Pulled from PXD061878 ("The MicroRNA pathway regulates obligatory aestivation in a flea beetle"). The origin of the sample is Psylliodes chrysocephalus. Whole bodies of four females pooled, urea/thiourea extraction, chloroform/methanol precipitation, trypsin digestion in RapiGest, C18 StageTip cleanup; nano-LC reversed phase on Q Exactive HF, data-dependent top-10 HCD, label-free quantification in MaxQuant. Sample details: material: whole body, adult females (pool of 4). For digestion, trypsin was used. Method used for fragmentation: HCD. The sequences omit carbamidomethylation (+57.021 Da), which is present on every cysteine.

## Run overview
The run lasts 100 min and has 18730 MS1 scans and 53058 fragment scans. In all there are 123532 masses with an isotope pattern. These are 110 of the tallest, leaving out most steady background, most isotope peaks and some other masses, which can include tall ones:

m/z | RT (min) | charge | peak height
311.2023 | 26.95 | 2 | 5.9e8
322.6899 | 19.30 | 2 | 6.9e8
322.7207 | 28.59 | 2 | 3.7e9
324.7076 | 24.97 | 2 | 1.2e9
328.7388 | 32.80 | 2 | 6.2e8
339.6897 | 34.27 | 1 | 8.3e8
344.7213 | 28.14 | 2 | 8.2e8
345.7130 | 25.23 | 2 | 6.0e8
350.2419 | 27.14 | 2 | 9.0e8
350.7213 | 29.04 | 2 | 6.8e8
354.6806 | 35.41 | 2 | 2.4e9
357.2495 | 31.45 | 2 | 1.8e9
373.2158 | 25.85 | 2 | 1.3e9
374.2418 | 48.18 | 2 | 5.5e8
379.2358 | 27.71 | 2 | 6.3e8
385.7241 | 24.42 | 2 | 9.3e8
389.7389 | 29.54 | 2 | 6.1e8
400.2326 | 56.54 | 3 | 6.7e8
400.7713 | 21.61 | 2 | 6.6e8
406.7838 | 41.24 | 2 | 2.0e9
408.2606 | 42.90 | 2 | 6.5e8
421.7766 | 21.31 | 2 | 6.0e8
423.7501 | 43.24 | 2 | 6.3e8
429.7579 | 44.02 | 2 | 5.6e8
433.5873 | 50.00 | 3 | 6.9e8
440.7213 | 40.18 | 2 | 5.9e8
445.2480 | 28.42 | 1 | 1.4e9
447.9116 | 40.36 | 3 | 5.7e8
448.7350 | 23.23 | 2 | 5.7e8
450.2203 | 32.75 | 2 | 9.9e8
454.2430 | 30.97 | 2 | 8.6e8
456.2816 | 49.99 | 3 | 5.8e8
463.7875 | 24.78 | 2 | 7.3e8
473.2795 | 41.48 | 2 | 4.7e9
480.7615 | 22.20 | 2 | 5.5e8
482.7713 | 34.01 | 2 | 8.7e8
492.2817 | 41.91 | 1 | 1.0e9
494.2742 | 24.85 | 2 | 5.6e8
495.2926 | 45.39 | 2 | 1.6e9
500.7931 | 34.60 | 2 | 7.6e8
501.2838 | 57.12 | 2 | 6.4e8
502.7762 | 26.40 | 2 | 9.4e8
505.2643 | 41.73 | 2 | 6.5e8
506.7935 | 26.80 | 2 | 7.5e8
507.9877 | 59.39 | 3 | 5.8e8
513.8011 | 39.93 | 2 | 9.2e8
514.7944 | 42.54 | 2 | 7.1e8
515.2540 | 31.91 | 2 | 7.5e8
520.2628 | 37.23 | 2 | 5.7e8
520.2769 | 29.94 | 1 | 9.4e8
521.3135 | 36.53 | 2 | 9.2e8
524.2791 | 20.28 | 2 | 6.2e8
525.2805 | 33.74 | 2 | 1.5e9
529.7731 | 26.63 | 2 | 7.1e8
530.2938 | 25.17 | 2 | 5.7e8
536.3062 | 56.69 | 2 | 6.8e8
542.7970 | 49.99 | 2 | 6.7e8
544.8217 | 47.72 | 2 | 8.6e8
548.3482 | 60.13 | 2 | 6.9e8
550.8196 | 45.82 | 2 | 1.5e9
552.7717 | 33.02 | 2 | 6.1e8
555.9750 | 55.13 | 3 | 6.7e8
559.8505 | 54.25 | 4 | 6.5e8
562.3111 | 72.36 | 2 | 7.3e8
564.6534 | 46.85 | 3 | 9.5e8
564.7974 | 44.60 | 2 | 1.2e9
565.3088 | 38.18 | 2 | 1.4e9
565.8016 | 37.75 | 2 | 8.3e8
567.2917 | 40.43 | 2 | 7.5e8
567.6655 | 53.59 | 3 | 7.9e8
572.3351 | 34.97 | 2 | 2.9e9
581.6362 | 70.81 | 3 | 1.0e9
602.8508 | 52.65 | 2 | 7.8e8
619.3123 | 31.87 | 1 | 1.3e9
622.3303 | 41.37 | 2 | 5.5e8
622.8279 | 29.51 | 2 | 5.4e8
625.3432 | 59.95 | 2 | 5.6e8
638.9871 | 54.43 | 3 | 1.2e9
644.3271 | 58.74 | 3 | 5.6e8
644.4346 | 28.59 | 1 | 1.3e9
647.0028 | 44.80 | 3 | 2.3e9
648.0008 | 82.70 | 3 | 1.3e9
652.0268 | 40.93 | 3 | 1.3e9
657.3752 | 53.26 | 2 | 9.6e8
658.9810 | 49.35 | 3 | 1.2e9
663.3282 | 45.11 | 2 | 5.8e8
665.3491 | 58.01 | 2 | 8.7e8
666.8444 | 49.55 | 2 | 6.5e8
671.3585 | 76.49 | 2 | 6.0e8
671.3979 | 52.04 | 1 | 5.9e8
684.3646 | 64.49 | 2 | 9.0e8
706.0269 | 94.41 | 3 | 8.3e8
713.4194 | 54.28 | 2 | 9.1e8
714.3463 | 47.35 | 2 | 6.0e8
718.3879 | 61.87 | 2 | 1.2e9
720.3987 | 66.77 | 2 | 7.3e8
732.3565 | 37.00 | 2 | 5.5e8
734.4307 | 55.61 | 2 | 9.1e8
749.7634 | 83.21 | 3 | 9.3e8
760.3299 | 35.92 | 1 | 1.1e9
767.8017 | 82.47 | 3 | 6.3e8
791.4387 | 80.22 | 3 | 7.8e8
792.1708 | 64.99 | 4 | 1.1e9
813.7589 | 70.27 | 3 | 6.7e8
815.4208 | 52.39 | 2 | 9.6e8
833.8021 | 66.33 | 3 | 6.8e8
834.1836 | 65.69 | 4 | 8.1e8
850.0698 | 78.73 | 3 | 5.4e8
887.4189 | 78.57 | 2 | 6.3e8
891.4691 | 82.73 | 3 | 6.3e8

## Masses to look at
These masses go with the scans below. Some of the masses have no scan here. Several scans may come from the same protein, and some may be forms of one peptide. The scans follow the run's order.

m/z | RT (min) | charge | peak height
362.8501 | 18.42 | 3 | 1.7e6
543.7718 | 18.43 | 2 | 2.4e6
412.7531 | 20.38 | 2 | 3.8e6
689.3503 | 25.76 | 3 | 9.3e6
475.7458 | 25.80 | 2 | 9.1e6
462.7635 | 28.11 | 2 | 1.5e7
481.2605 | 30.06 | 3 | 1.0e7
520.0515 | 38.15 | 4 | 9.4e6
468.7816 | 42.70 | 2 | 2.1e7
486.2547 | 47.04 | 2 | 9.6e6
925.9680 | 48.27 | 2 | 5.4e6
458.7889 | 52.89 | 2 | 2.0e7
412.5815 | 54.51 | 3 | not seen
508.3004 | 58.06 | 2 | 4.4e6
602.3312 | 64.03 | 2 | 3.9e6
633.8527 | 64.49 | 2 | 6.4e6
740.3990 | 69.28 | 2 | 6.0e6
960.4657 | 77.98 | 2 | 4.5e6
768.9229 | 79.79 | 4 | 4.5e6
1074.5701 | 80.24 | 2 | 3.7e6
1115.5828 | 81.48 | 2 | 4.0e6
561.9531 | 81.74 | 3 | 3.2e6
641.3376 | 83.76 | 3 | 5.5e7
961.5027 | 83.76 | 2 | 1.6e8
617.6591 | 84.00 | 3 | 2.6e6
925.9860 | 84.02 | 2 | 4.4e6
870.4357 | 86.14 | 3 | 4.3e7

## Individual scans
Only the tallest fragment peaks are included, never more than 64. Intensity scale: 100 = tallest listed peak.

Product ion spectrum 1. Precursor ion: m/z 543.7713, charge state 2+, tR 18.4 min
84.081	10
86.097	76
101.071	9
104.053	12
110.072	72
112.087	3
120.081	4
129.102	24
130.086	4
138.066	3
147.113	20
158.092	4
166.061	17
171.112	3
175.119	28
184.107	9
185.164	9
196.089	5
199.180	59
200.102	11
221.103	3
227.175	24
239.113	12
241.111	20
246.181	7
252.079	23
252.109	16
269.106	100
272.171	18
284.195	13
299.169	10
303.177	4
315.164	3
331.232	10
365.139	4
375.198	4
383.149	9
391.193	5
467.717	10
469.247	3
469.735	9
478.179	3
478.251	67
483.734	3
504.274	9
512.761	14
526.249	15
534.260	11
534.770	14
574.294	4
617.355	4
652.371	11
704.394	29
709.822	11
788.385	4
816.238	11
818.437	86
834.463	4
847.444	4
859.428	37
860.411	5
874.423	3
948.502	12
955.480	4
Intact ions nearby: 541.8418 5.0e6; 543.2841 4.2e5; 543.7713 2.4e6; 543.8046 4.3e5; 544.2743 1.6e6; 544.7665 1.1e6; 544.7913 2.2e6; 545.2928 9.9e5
Fragment assignments: y1 (175.119) | y3 (391.193) | y4 (504.274) | y5 (617.355) | y6 (704.394) | y7 (818.437) | y8^2 (478.251) | b2 (269.106) | b3 (383.149) | y1-17 (158.092) | y8-18^2 (469.247) | y8-17^2 (469.735) | b3-18 (365.139) | a2 (241.111) | p-18^2 (534.770) | LL-28 internal (199.180) | LL internal (227.175) | HN internal (252.109) | NSL internal (315.164) | immonium L/I (86.097) | immonium M (104.053) | immonium H (110.072) | immonium R-17 (112.087)
Rank 1: MHNSLLSER
Confidence: 99%
Source protein: Signal peptidase complex subunit 2 (PSYICH_LOCUS289, A0A9P0CIQ9)

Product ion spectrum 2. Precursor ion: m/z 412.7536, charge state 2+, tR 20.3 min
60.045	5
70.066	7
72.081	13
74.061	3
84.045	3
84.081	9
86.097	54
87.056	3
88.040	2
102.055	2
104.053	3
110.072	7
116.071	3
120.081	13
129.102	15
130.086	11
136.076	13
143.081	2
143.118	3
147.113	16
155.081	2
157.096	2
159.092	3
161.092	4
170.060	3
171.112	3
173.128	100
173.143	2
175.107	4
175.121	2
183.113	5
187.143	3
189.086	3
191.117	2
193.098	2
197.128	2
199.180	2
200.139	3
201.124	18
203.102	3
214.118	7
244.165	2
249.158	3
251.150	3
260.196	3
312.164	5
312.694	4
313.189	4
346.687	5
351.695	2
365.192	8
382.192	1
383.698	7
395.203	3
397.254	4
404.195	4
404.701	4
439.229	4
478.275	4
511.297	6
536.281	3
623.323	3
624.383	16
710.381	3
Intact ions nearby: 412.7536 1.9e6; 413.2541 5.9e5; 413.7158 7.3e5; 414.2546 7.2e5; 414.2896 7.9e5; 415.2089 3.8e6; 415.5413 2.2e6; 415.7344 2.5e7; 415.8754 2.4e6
Fragment assignments: y1 (147.113) | y2 (260.196) | y3 (397.254) | y4 (511.297) | y5 (624.383) | y5^2 (312.694) | b2 (201.124) | y1-18 (129.102) | y1-17 (130.086) | b2-18 (183.113) | a1 (60.045) | a2 (173.128) | HL internal (251.150) | LNH internal (365.192) | ILNH internal (478.275) | immonium K-17 (84.081) | immonium L/I (86.097) | immonium N (87.056) | immonium H (110.072)
Rank 1: SILNHLK
Confidence: 95%
Source protein: Aminopeptidase (PSYICH_LOCUS8966, A0A9P0D0I1)

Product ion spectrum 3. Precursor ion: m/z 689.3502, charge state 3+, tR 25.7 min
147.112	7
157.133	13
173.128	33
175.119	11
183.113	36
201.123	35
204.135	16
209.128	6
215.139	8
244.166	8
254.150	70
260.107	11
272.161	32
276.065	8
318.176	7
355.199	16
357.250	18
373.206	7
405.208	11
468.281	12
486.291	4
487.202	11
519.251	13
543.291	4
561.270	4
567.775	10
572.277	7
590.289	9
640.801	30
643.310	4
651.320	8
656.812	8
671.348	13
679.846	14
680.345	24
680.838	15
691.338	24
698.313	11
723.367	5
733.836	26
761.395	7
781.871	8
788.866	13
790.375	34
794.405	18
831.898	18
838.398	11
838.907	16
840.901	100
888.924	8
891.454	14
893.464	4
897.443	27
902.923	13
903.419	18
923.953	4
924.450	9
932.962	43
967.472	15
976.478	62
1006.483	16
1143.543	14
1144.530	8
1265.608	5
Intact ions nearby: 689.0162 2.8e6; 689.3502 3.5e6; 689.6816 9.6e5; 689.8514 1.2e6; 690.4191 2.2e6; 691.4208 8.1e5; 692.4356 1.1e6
Fragment assignments: none made
Rank 1: no reliable match

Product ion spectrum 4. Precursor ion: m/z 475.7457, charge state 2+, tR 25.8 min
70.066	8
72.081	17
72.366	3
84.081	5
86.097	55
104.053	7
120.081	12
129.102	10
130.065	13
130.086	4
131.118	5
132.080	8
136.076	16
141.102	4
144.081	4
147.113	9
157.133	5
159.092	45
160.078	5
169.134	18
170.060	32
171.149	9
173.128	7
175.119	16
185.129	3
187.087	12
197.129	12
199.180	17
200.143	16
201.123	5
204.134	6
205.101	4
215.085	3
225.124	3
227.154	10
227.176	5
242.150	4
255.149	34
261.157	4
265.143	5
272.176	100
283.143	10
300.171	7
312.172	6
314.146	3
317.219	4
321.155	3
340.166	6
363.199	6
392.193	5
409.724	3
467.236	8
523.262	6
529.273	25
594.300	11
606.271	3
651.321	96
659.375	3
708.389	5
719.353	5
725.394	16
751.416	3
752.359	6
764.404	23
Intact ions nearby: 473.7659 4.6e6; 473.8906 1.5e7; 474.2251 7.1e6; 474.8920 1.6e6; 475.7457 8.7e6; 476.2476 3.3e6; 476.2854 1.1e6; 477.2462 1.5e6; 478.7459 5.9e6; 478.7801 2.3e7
Fragment assignments: y1 (175.119) | y4 (523.262) | y5 (594.300) | y6 (651.321) | y7 (764.404) | b2 (300.171) | y2-17 (321.155) | y3-17 (392.193) | a2 (272.176) | p-17^2 (467.236) | IGA internal (242.150) | GANA internal (314.146) | immonium L/I (86.097) | immonium Y (136.076) | immonium W (159.092)
Rank 1: WIGANAYR
Confidence: 99%
Source protein: Beta-glucuronidase (PSYICH_LOCUS10093, A0A9P0CZL7)

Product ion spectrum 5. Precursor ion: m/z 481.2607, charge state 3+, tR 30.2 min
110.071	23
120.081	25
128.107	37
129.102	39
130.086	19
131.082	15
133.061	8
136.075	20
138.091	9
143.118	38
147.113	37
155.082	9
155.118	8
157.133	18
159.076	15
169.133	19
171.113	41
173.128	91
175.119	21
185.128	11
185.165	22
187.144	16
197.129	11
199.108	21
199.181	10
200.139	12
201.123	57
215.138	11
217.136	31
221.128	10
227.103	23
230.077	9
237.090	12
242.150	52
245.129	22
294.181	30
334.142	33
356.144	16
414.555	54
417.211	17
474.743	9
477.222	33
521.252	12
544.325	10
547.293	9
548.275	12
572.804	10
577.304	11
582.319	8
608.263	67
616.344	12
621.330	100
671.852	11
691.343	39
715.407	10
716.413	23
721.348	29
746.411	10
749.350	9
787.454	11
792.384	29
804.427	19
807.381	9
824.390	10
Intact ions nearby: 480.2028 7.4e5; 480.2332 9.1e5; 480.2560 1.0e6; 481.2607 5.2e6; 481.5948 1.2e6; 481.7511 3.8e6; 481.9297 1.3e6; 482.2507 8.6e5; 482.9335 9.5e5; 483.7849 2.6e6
Fragment assignments: y1 (147.113) | y2 (294.181) | y4 (544.325) | y9^2 (572.804) | y10^2 (621.330) | y10^3 (414.555) | y11^2 (671.852) | b2 (201.123) | y1-18 (129.102) | y1-17 (130.086) | a2 (173.128) | PEE internal (356.144) | immonium H (110.071) | immonium F (120.081)
Rank 1: VTPEEVKDHIFK
Confidence: 99%
Source protein: Small ribosomal subunit protein uS15 (PSYICH_LOCUS7398, A0A9P0CWC8)

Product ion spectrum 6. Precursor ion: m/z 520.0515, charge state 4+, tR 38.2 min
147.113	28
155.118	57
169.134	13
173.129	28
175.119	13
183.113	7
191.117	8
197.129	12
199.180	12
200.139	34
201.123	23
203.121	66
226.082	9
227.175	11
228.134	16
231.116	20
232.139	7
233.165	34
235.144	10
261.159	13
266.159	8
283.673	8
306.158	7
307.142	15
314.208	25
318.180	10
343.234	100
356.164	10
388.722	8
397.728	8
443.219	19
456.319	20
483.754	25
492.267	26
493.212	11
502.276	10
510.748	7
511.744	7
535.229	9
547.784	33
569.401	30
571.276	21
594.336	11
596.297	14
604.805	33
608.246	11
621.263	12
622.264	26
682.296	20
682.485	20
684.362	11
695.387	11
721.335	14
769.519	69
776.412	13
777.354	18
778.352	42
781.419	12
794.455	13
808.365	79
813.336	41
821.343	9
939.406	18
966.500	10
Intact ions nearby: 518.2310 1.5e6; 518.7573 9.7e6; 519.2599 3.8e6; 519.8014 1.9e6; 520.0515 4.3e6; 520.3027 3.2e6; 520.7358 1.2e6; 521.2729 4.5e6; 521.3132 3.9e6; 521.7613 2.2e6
Fragment assignments: none made
Rank 1: no confident match

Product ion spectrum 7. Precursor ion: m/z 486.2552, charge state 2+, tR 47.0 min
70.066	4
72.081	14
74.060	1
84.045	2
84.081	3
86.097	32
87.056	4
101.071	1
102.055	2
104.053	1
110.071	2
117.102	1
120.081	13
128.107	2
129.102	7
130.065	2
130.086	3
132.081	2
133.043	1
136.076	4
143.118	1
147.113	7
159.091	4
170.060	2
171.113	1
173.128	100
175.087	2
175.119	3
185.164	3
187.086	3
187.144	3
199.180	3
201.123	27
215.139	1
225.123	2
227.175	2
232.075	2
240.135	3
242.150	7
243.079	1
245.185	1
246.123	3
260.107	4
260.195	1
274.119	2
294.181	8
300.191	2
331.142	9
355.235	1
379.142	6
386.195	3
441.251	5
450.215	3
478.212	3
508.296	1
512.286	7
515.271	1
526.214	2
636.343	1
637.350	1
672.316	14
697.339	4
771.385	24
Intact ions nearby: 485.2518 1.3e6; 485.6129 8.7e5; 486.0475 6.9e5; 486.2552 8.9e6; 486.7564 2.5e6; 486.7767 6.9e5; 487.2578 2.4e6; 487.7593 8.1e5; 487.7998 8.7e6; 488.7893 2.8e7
Fragment assignments: y1 (147.113) | y2 (294.181) | y3 (441.251) | y4 (512.286) | y5 (672.316) | y6 (771.385) | y6^2 (386.195) | b2 (201.123) | b3 (300.191) | y1-18 (129.102) | y1-17 (130.086) | a2 (173.128) | CA internal (232.075) | VC internal (260.107) | VCA internal (331.142) | CAF internal (379.142) | VCAF internal (478.212) | CAFF internal (526.214) | immonium V (72.081) | immonium K-17 (84.081) | immonium L/I (86.097) | immonium F (120.081) | immonium C(cam) (133.043)
Rank 1: SIVCAFFK
Confidence: 99%
Source protein: Zinc finger CCCH domain-containing protein 15 (PSYICH_LOCUS4039, A0A9P0CN78)

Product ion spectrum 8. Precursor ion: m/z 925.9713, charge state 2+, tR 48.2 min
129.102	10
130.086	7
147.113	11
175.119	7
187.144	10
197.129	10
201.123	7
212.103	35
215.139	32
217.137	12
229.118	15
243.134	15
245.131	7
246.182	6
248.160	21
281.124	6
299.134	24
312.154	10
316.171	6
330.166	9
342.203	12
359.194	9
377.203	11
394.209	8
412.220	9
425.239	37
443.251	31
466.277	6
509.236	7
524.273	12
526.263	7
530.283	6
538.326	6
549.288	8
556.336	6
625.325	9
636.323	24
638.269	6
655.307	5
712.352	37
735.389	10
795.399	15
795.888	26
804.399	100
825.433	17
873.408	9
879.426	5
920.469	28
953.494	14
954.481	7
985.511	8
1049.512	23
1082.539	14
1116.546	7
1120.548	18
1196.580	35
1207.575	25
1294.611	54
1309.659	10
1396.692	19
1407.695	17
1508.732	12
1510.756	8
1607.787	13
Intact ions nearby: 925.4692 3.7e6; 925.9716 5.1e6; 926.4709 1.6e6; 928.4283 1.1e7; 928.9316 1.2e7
Fragment assignments: none made
Rank 1: unassigned

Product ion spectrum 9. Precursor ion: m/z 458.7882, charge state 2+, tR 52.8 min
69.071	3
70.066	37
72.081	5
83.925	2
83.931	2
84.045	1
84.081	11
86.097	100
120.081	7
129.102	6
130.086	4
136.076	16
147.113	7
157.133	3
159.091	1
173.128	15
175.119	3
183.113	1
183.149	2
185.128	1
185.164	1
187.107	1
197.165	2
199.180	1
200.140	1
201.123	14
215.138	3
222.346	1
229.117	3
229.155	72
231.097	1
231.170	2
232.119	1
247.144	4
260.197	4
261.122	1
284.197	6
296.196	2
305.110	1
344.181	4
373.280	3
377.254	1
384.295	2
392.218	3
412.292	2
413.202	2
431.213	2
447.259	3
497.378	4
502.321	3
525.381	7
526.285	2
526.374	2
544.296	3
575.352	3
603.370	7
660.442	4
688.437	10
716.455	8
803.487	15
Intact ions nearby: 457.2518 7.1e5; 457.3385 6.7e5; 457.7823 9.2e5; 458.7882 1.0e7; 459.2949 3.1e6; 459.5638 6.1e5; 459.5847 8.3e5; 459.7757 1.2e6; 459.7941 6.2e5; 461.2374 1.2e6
Fragment assignments: y1 (147.113) | y2 (260.197) | y3 (373.280) | y4 (502.321) | y5 (603.370) | y6 (716.455) | y7 (803.487) | b2 (201.123) | b5 (544.296) | y1-18 (129.102) | y1-17 (130.086) | b2-18 (183.113) | b3-18 (296.196) | b5-18 (526.285) | a2 (173.128) | LT internal (215.138) | TE internal (231.097) | LTE internal (344.181) | SLTE internal (431.213) | immonium E-18 (84.045) | immonium K-17 (84.081) | immonium L/I (86.097)
Rank 1: ISLTELIK
Confidence: 99%
Source protein: Beta-glucuronidase (PSYICH_LOCUS10093, A0A9P0CZL7)

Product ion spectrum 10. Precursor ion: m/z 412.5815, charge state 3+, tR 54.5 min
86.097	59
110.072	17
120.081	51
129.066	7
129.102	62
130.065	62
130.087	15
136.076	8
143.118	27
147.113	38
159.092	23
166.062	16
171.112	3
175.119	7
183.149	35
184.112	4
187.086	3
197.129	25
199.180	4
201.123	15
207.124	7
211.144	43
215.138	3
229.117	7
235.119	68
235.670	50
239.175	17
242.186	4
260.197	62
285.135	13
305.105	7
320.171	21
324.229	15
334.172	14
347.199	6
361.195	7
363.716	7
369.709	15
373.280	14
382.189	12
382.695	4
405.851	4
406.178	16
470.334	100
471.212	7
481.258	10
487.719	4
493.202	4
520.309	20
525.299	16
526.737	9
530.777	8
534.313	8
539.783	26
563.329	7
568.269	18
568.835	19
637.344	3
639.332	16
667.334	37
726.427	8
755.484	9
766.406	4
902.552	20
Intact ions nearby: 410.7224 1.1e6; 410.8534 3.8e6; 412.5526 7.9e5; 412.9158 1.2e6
Fragment assignments: y1 (147.113) | y2 (260.197) | y3 (373.280) | y4 (470.334) | y4^2 (235.670) | y6 (755.484) | y7 (902.552) | y8^2 (520.309) | y9^2 (568.835) | b2 (197.129) | b4 (481.258) | b5 (667.334) | b5^2 (334.172) | b6 (766.406) | y1-18 (129.102) | y1-17 (130.087) | y2-18 (242.186) | PI-28 internal (183.149) | PH-28 internal (207.124) | PI internal (211.144) | PH internal (235.119) | HF internal (285.135) | PIL internal (324.229) | PHF internal (382.189) | HFW internal (471.212) | PHFW internal (568.269) | immonium L/I (86.097) | immonium H (110.072) | immonium F (120.081) | immonium W (159.092)
Rank 1: VPHFWVPILK
Confidence: 99%
Source protein: 39S ribosomal protein L28, mitochondrial (PSYICH_LOCUS14049, A0A9P0DCJ8)

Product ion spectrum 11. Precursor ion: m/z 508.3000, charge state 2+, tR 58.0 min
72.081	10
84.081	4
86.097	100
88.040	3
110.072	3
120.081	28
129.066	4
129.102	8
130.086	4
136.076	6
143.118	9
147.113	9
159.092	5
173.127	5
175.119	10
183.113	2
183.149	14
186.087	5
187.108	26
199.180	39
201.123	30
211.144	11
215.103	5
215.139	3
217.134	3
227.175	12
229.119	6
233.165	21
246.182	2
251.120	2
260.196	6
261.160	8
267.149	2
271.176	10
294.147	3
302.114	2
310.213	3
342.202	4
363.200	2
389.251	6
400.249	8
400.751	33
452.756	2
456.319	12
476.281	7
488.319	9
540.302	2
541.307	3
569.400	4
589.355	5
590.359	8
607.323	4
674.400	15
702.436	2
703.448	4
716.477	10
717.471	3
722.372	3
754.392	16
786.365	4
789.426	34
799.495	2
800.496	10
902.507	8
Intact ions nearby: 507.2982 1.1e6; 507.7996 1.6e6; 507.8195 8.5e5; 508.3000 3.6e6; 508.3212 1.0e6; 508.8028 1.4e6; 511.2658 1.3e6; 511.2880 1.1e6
Fragment assignments: y1 (175.119) | y3 (389.251) | y4 (488.319) | y5 (674.400) | y6 (789.426) | y7 (902.507) | b2 (227.175) | b3 (342.202) | y2-17 (271.176) | a2 (199.180) | VT-28 internal (173.127) | VT-18 internal (183.113) | VT internal (201.123) | TI internal (215.139) | LD internal (229.119) | DW internal (302.114) | immonium V (72.081) | immonium L/I (86.097) | immonium D (88.040) | immonium W (159.092)
Rank 1: ILDWVTIR
Confidence: 99%
Source protein: Chitinase (PSYICH_LOCUS2343, A0A9P0G9K2)

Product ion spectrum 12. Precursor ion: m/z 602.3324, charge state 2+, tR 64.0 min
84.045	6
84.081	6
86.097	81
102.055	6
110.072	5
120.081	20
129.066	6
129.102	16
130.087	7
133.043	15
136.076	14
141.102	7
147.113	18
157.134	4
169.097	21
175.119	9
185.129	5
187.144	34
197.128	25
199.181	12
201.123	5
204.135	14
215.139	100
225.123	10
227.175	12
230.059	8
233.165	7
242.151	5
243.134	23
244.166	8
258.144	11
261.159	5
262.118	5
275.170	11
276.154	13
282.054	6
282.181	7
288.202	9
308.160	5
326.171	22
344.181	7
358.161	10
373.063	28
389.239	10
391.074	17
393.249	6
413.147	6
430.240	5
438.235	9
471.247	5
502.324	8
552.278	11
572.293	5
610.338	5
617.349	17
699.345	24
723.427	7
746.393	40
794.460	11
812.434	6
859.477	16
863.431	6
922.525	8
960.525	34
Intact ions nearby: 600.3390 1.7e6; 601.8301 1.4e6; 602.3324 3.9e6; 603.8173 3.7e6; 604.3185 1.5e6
Fragment assignments: y1 (147.113) | y2 (276.154) | y3 (389.239) | y4 (502.324) | y5 (617.349) | y6 (746.393) | y7 (859.477) | y7^2 (430.240) | y8 (960.525) | b2 (243.134) | b3 (344.181) | y1-18 (129.102) | y1-17 (130.087) | y2-18 (258.144) | b2-18 (225.123) | b3-18 (326.171) | a1 (102.055) | a2 (215.139) | LI-28 internal (199.181) | LI internal (227.175) | LED internal (358.161) | LEDL internal (471.247) | immonium E-18 (84.045) | immonium K-17 (84.081) | immonium L/I (86.097)
Rank 1: EITLEDLIEK picked at isotope +1
Confidence: 99%
Source protein: Zinc finger CCCH domain-containing protein 15 (PSYICH_LOCUS4039, A0A9P0CN78)

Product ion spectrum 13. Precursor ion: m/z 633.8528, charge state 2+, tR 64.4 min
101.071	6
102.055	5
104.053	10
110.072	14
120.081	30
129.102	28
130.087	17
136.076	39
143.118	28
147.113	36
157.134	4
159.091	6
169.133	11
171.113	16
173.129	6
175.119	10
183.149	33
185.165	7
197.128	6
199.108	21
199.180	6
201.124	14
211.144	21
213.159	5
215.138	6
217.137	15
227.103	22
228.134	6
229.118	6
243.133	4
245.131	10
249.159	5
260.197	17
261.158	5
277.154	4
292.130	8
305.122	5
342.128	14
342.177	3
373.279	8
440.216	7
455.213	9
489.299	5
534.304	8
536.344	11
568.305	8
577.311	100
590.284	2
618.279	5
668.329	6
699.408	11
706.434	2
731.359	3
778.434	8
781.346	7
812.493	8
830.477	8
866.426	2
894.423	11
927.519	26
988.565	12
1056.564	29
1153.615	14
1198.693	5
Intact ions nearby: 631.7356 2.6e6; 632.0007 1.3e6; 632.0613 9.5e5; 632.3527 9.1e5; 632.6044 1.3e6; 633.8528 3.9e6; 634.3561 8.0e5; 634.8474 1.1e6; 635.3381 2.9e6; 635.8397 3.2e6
Fragment assignments: y1 (147.113) | y2 (260.197) | y3 (373.279) | y4 (536.344) | y5 (699.408) | y6 (812.493) | y7 (927.519) | y8 (1056.564) | y9 (1153.615) | y9^2 (577.311) | b2 (211.144) | b4 (455.213) | b6 (731.359) | b7 (894.423) | y1-18 (129.102) | y1-17 (130.087) | a2 (183.149) | a7 (866.426) | PE-28 internal (199.108) | DL-28 internal (201.124) | PE internal (227.103) | DL internal (229.118) | LY-28 internal (249.159) | LY internal (277.154) | PED internal (342.128) | LYY internal (440.216) | PEDLY internal (618.279) | PEDLYY internal (781.346) | immonium E (102.055) | immonium Y (136.076)
Rank 1: LPEDLYYLIK
Confidence: 99%
Source protein: Small ribosomal subunit protein uS15 (PSYICH_LOCUS7398, A0A9P0CWC8)

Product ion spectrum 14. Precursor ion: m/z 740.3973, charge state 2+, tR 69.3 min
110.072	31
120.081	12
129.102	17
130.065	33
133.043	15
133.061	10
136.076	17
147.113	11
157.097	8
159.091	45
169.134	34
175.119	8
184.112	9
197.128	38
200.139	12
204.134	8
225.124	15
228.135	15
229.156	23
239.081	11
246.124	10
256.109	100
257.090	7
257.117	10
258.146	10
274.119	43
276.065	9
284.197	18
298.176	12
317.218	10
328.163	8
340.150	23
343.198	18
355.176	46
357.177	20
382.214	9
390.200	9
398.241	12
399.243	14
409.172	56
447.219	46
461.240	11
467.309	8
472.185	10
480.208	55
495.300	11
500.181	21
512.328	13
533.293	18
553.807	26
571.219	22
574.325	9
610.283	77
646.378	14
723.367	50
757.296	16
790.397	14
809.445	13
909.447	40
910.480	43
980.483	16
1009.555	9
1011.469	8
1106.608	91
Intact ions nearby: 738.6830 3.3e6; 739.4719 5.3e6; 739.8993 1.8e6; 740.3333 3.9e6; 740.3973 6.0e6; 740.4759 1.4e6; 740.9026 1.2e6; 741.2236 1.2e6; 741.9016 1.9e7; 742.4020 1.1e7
Fragment assignments: y1 (147.113) | y2 (204.134) | y3 (317.218) | y5 (533.293) | y6 (646.378) | y7 (809.445) | y8 (910.480) | y9 (1009.555) | y10 (1106.608) | y10^2 (553.807) | b2 (274.119) | y1-18 (129.102) | b2-18 (256.109) | b3-18 (355.176) | a2 (246.124) | PVT internal (298.176) | PVTY internal (461.240) | PVTYI internal (574.325) | immonium Y (136.076) | immonium W (159.091)
Rank 1: WSVPVTYITDLGK picked at isotope +1
Confidence: 99%
Source protein: Aminopeptidase (PSYICH_LOCUS8966, A0A9P0D0I1)

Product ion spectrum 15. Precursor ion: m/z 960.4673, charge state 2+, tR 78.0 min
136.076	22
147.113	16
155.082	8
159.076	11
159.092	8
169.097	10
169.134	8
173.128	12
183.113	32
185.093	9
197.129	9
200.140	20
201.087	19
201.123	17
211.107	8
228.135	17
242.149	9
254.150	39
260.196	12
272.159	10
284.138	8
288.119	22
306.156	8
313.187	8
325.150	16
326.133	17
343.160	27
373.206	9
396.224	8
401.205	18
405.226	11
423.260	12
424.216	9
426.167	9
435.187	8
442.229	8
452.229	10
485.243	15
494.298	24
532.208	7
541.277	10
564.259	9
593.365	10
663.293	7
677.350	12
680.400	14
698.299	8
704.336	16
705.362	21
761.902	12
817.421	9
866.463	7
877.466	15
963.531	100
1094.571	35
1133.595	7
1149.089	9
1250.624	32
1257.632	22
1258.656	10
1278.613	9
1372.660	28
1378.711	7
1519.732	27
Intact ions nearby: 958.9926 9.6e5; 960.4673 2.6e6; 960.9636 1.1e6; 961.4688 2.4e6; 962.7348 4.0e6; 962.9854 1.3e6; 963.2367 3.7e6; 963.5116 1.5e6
Fragment assignments: y1 (147.113) | y2 (260.196) | y3 (423.260) | y4 (494.298) | y5 (593.365) | y6 (680.400) | y8 (963.531) | y9 (1094.571) | y10 (1257.632) | y11 (1372.660) | y12 (1519.732) | b2 (201.123) | b3 (272.159) | b4 (401.205) | b6 (663.293) | b2-18 (183.113) | b3-18 (254.150) | a2 (173.128) | a4 (373.206) | SA internal (159.076) | AE internal (201.087) | PW internal (284.138) | SAE internal (288.119) | FDY internal (426.167) | SAEF internal (435.187) | PWSVA internal (541.277) | PWSVAY internal (704.336) | immonium Y (136.076) | immonium W (159.092)
Rank 1: LSAEFDYMPWSVAYIK
Confidence: 99%
Source protein: Aminopeptidase (PSYICH_LOCUS8966, A0A9P0D0I1)

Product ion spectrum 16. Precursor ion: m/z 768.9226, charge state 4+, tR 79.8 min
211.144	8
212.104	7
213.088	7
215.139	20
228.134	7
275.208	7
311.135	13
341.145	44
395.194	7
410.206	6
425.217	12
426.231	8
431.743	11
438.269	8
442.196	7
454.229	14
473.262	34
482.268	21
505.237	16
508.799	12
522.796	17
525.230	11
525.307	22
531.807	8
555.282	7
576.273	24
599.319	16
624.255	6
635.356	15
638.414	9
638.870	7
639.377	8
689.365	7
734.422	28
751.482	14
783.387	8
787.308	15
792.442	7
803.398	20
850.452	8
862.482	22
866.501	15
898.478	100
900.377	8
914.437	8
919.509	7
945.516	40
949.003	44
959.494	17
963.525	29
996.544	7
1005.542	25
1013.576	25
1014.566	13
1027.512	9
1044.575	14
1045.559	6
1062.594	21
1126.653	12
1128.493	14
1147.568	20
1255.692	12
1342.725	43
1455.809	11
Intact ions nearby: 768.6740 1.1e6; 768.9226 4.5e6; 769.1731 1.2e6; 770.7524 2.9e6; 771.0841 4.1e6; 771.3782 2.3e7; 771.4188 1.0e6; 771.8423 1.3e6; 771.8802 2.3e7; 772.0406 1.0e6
Fragment assignments: y2 (275.208) | y3 (438.269) | y4 (525.307) | y6 (751.482) | y7 (866.501) | y8 (1013.576) | y9 (1126.653) | y10 (1255.692) | y11 (1342.725) | y12 (1455.809) | y13^2 (792.442) | y15^2 (898.478) | y15^3 (599.319) | y16^2 (949.003) | y17^2 (1005.542) | b4 (425.217) | b6 (635.356) | b7 (734.422) | b8 (862.482) | b8^2 (431.743) | b9 (963.525) | b9^2 (482.268) | b10 (1062.594) | b10^2 (531.807) | b12^2 (638.870) | y8-17 (996.544) | b9-18 (945.516) | b9-18^2 (473.262) | b10-18 (1044.575) | b10-17 (1045.559) | b10-18^2 (522.796) | PI internal (211.144) | PD internal (213.088) | LT internal (215.139) | VQ internal (228.134) | PDQ internal (341.145) | TPDQ internal (442.196) | PDQI internal (454.229) | b12^2+i (639.377)
Rank 1: LSSHPIVQTVLTPDQISEIFDLISYKK picked at isotope +1
Confidence: 99%
Source protein: Aminopeptidase (PSYICH_LOCUS8966, A0A9P0D0I1)

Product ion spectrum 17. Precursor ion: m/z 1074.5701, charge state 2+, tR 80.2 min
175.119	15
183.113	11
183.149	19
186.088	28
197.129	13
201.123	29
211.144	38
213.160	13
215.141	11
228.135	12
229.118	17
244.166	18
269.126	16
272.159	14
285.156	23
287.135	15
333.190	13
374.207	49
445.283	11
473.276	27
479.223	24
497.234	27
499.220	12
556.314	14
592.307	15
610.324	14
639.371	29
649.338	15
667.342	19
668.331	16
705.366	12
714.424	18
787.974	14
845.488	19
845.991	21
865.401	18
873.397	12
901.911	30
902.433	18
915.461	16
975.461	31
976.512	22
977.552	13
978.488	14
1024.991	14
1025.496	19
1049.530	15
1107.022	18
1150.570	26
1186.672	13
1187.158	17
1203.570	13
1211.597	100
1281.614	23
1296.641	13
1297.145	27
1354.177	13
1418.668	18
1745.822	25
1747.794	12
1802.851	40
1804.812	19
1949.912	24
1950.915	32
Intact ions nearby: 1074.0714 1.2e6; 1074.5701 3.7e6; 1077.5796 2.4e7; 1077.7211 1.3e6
Fragment assignments: y2 (244.166) | y6 (714.424) | b2 (213.160) | b5 (668.331)
Rank 1: VIEYYVNYFQIPYPLPK picked at isotope +2
Confidence: 35%
Not ruled out: LSNPQIAGPAIPYSRDYKR picked at isotope +2 - 15%
Source protein: Aminopeptidase (PSYICH_LOCUS8966, A0A9P0D0I1), if the peptide is right

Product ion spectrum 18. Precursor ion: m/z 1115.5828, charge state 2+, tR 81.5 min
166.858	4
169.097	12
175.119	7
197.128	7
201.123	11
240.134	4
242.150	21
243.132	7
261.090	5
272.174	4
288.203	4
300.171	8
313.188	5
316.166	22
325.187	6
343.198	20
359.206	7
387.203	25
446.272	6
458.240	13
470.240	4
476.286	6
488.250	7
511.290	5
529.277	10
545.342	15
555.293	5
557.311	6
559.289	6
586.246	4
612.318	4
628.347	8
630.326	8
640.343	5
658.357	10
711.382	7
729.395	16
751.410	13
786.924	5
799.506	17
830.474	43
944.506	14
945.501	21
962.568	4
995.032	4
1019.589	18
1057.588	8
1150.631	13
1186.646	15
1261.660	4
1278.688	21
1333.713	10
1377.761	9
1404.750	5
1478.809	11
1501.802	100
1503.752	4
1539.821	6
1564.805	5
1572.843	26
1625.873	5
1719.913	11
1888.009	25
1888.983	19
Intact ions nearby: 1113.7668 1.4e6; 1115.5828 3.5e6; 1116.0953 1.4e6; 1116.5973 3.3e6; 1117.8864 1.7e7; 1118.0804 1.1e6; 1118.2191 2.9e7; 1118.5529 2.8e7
Fragment assignments: y1 (175.119) | y4 (476.286) | y7 (799.506) | y8 (962.568) | y9 (1019.589) | y10 (1150.631) | y11 (1278.688) | y12 (1377.761) | y13 (1478.809) | y14 (1625.873) | b2 (243.132) | y11-17 (1261.660)
Rank 1: ELMETFTVQMGYPILTVTR picked at isotope +1
Confidence: 90%
Source protein: Aminopeptidase (PSYICH_LOCUS8966, A0A9P0D0I1)

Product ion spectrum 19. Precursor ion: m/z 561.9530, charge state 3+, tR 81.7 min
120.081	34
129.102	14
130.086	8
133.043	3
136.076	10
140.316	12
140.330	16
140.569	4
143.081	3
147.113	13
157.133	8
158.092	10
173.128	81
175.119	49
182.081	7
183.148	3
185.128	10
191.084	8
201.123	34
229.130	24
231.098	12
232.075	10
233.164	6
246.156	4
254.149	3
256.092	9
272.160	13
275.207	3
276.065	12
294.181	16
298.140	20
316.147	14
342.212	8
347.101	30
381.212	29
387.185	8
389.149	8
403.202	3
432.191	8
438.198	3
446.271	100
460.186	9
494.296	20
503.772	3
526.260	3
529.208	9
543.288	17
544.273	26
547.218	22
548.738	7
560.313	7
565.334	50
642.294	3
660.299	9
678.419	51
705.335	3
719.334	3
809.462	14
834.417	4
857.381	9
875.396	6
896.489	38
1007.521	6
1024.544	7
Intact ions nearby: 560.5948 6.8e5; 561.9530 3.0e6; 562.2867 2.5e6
Fragment assignments: y1 (147.113) | y2 (294.181) | y3 (381.212) | y4 (494.296) | y5 (565.334) | y6 (678.419) | y7 (809.462) | y8 (896.489) | y9 (1024.544) | b2 (201.123) | b3 (272.160) | b4 (432.191) | b5 (547.218) | b6 (660.299) | b8 (875.396) | y1-18 (129.102) | y1-17 (130.086) | y9-17 (1007.521) | y9-18^2 (503.772) | y10-18^2 (560.313) | b3-18 (254.149) | b5-18 (529.208) | b6-18 (642.294) | b8-18 (857.381) | a2 (173.128) | LA-28 internal (157.133) | LA internal (185.128) | AC internal (232.075) | CD internal (276.065) | ACD internal (347.101) | CDL internal (389.149) | SMLA internal (403.202) | LACD internal (460.186) | immonium F (120.081) | immonium C(cam) (133.043)
Rank 1: SLACDLQSMLALSFK
Confidence: 99%
Source protein: 39S ribosomal protein L28, mitochondrial (PSYICH_LOCUS14049, A0A9P0DCJ8)

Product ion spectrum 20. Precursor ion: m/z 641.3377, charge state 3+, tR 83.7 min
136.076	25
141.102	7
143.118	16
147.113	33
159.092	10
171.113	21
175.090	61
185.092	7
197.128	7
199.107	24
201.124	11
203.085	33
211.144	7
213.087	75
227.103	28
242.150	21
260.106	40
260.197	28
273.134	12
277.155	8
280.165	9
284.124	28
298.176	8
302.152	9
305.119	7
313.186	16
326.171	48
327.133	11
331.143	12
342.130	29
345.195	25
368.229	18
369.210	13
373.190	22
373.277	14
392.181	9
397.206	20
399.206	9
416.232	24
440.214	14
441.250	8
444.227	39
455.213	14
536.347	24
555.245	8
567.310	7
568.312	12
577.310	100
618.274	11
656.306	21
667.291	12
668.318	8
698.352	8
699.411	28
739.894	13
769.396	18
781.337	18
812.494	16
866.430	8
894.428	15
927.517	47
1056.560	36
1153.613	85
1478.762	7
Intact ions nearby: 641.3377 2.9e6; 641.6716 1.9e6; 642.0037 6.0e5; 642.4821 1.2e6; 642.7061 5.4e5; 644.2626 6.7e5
Against scan 13, this peptide measures about 655.30 Da heavier. The peaks in common include scan 13's y3, y4, y5, y6, y7, y8, y9 and y9^2.
Fragment assignments: y1 (147.113) | y2 (260.197) | y3 (373.277) | y4 (536.347) | y5 (699.411) | y6 (812.494) | y7 (927.517) | y8 (1056.560) | y9 (1153.613) | y9^2 (577.310) | y12^2 (739.894) | b2 (203.085) | b3 (260.106) | b4 (373.190) | b5 (444.227) | b7 (656.306) | b8 (769.396) | a2 (175.090) | a4 (345.195) | a5 (416.232) | GL-28 internal (143.118) | GL internal (171.113) | PD-28 internal (185.092) | PE-28 internal (199.107) | LP internal (211.144) | PD internal (213.087) | PE internal (227.103) | GLA internal (242.150) | LY internal (277.155) | APD internal (284.124) | MGL internal (302.152) | PDL internal (326.171) | YY internal (327.133) | PED internal (342.130) | DLY internal (392.181) | LAPD internal (397.206) | DLPE internal (455.213) | DLYY internal (555.245) | PEDLY internal (618.274) | PDLPED internal (667.291) | PEDLYY internal (781.337) | immonium Y (136.076)
Rank 1: AMGLAPDLPEDLYYLIK
Confidence: 99%
Source protein: Small ribosomal subunit protein uS15 (PSYICH_LOCUS7398, A0A9P0CWC8)

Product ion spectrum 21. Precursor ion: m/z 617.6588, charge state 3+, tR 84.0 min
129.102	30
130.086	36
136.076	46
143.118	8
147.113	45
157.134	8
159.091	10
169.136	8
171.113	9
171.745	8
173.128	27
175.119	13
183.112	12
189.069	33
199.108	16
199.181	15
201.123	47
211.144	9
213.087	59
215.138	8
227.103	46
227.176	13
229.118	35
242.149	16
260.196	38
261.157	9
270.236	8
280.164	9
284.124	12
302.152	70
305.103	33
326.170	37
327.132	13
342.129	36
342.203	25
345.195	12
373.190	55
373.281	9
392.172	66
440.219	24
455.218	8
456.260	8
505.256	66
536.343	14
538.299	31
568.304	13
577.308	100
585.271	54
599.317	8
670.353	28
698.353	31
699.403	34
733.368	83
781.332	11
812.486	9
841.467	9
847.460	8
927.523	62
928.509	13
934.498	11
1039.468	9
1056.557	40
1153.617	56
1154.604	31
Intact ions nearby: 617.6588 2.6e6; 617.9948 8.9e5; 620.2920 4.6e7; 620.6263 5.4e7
Relative to scan 20, this peptide measures about 71.04 Da lighter. Shared peaks include that scan's y3, y4, y5, y6, y7, y8, y9 and y9^2. Shifted by that mass: that scan's b3 to 189.069 (b2 here), b4 to 302.152 (b3 here), b5 to 373.190 (b4 here), b7 to 585.271 (b6 here), b8 to 698.353 (b7 here).
Fragment assignments: y1 (147.113) | y2 (260.196) | y3 (373.281) | y4 (536.343) | y5 (699.403) | y6 (812.486) | y7 (927.523) | y8 (1056.557) | y9 (1153.617) | y9^2 (577.308) | b2 (189.069) | b3 (302.152) | b4 (373.190) | b6 (585.271) | b7 (698.353) | b10 (1039.468) | y1-18 (129.102) | y1-17 (130.086) | y9-18^2 (568.304) | a4 (345.195) | a7 (670.353) | GL-28 internal (143.118) | GL internal (171.113) | PE-28 internal (199.108) | LI-28 internal (199.181) | DL-28 internal (201.123) | LP internal (211.144) | PD internal (213.087) | PE internal (227.103) | LI internal (227.176) | DL internal (229.118) | GLA internal (242.149) | APD internal (284.124) | PDL internal (326.170) | YY internal (327.132) | PED internal (342.129) | LYY internal (440.219) | immonium Y (136.076)
Rank 1: MGLAPDLPEDLYYLIK
Confidence: 99%
Source protein: Small ribosomal subunit protein uS15 (PSYICH_LOCUS7398, A0A9P0CWC8)

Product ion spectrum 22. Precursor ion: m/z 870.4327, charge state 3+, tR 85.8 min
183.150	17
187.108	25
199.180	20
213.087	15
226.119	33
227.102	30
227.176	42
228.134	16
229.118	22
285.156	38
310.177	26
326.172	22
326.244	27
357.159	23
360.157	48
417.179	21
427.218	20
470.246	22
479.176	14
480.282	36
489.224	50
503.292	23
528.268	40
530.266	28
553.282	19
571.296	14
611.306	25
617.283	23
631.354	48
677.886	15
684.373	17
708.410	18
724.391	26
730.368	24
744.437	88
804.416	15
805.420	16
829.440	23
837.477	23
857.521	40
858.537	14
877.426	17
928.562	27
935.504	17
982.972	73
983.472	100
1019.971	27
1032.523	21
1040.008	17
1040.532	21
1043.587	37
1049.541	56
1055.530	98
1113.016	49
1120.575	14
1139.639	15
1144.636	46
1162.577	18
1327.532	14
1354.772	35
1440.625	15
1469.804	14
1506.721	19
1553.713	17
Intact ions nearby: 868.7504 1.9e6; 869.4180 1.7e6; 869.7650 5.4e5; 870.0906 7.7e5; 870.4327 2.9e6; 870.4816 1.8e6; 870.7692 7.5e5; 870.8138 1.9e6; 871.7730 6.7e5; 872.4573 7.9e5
Fragment assignments: y6 (708.410) | y13 (1506.721) | y17^2 (982.972) | b2 (229.118) | b3 (360.157) | b5 (530.266) | y17^2+i (983.472)
Rank 1: LDMVAIPDFVSGAMEHWGLVTYR picked at isotope +2
Confidence: 75%
Source protein: Aminopeptidase (PSYICH_LOCUS8966, A0A9P0D0I1), if the peptide is right

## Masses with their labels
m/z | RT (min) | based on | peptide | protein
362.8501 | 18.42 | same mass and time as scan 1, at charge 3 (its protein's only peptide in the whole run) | MHNSLLSER | Signal peptidase complex subunit 2 (A0A9P0CIQ9) (rests on one peptide)
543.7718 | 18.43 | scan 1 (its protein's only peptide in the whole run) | MHNSLLSER | Signal peptidase complex subunit 2 (A0A9P0CIQ9) (rests on one peptide)
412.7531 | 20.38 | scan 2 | SILNHLK | Aminopeptidase (A0A9P0D0I1)
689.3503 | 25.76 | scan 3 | unknown | -
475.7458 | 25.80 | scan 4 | WIGANAYR | Beta-glucuronidase (A0A9P0CZL7)
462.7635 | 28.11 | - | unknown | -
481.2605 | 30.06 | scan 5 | VTPEEVKDHIFK | Small ribosomal subunit protein uS15 (A0A9P0CWC8)
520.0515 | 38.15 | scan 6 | unknown | -
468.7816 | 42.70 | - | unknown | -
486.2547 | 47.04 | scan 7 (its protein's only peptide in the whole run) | SIVCAFFK | Zinc finger CCCH domain-containing protein 15 (A0A9P0CN78) (rests on one peptide)
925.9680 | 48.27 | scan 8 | unknown | -
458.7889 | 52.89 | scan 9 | ISLTELIK | Beta-glucuronidase (A0A9P0CZL7)
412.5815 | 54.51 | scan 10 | VPHFWVPILK | 39S ribosomal protein L28, mitochondrial (A0A9P0DCJ8)
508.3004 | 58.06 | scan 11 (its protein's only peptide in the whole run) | ILDWVTIR | Chitinase (A0A9P0G9K2) (rests on one peptide)
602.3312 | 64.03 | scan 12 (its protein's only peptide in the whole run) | EITLEDLIEK picked at isotope +1 | Zinc finger CCCH domain-containing protein 15 (A0A9P0CN78) (rests on one peptide)
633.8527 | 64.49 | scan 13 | LPEDLYYLIK | Small ribosomal subunit protein uS15 (A0A9P0CWC8)
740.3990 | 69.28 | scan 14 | WSVPVTYITDLGK picked at isotope +1 | Aminopeptidase (A0A9P0D0I1)
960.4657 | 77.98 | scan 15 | LSAEFDYMPWSVAYIK | Aminopeptidase (A0A9P0D0I1)
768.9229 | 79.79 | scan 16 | LSSHPIVQTVLTPDQISEIFDLISYKK picked at isotope +1 | Aminopeptidase (A0A9P0D0I1)
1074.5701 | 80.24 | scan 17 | VIEYYVNYFQIPYPLPK picked at isotope +2 (only a guess) | Aminopeptidase (A0A9P0D0I1), if the peptide is right
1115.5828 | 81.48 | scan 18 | ELMETFTVQMGYPILTVTR picked at isotope +1 | Aminopeptidase (A0A9P0D0I1)
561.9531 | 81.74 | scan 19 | SLACDLQSMLALSFK | 39S ribosomal protein L28, mitochondrial (A0A9P0DCJ8)
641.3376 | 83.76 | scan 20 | AMGLAPDLPEDLYYLIK | Small ribosomal subunit protein uS15 (A0A9P0CWC8)
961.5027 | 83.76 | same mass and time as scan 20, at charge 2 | AMGLAPDLPEDLYYLIK | Small ribosomal subunit protein uS15 (A0A9P0CWC8)
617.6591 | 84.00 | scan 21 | MGLAPDLPEDLYYLIK | Small ribosomal subunit protein uS15 (A0A9P0CWC8)
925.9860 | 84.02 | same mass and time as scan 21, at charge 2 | MGLAPDLPEDLYYLIK | Small ribosomal subunit protein uS15 (A0A9P0CWC8)
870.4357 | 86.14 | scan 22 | LDMVAIPDFVSGAMEHWGLVTYR picked at isotope +2 (uncertain) | Aminopeptidase (A0A9P0D0I1), if the peptide is right

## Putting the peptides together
- Scans 2, 14, 15, 16 and 18: 5 peptides of Aminopeptidase (PSYICH_LOCUS8966, A0A9P0D0I1). These scans cover residues 417-443, 497-515, 546-558, 645-660 and 663-669 of its 921 residues. Scans 17 and 22 may belong here too.
- Scans 4 and 9: 2 peptides of Beta-glucuronidase (PSYICH_LOCUS10093, A0A9P0CZL7). These scans cover residues 367-374 and 417-424 of its 648 residues.
- Scans 5, 13, 20 and 21: 4 peptides of Small ribosomal subunit protein uS15 (PSYICH_LOCUS7398, A0A9P0CWC8). These scans cover residues 28-39 and 77-93 of its 151 residues.
- Scans 7 and 12: 2 peptides of Zinc finger CCCH domain-containing protein 15 (PSYICH_LOCUS4039, A0A9P0CN78). These scans cover residues 96-103 and 221-230 of its 398 residues.
- Scans 10 and 19: 2 peptides of 39S ribosomal protein L28, mitochondrial (PSYICH_LOCUS14049, A0A9P0DCJ8). These scans cover residues 103-112 and 150-164 of its 280 residues.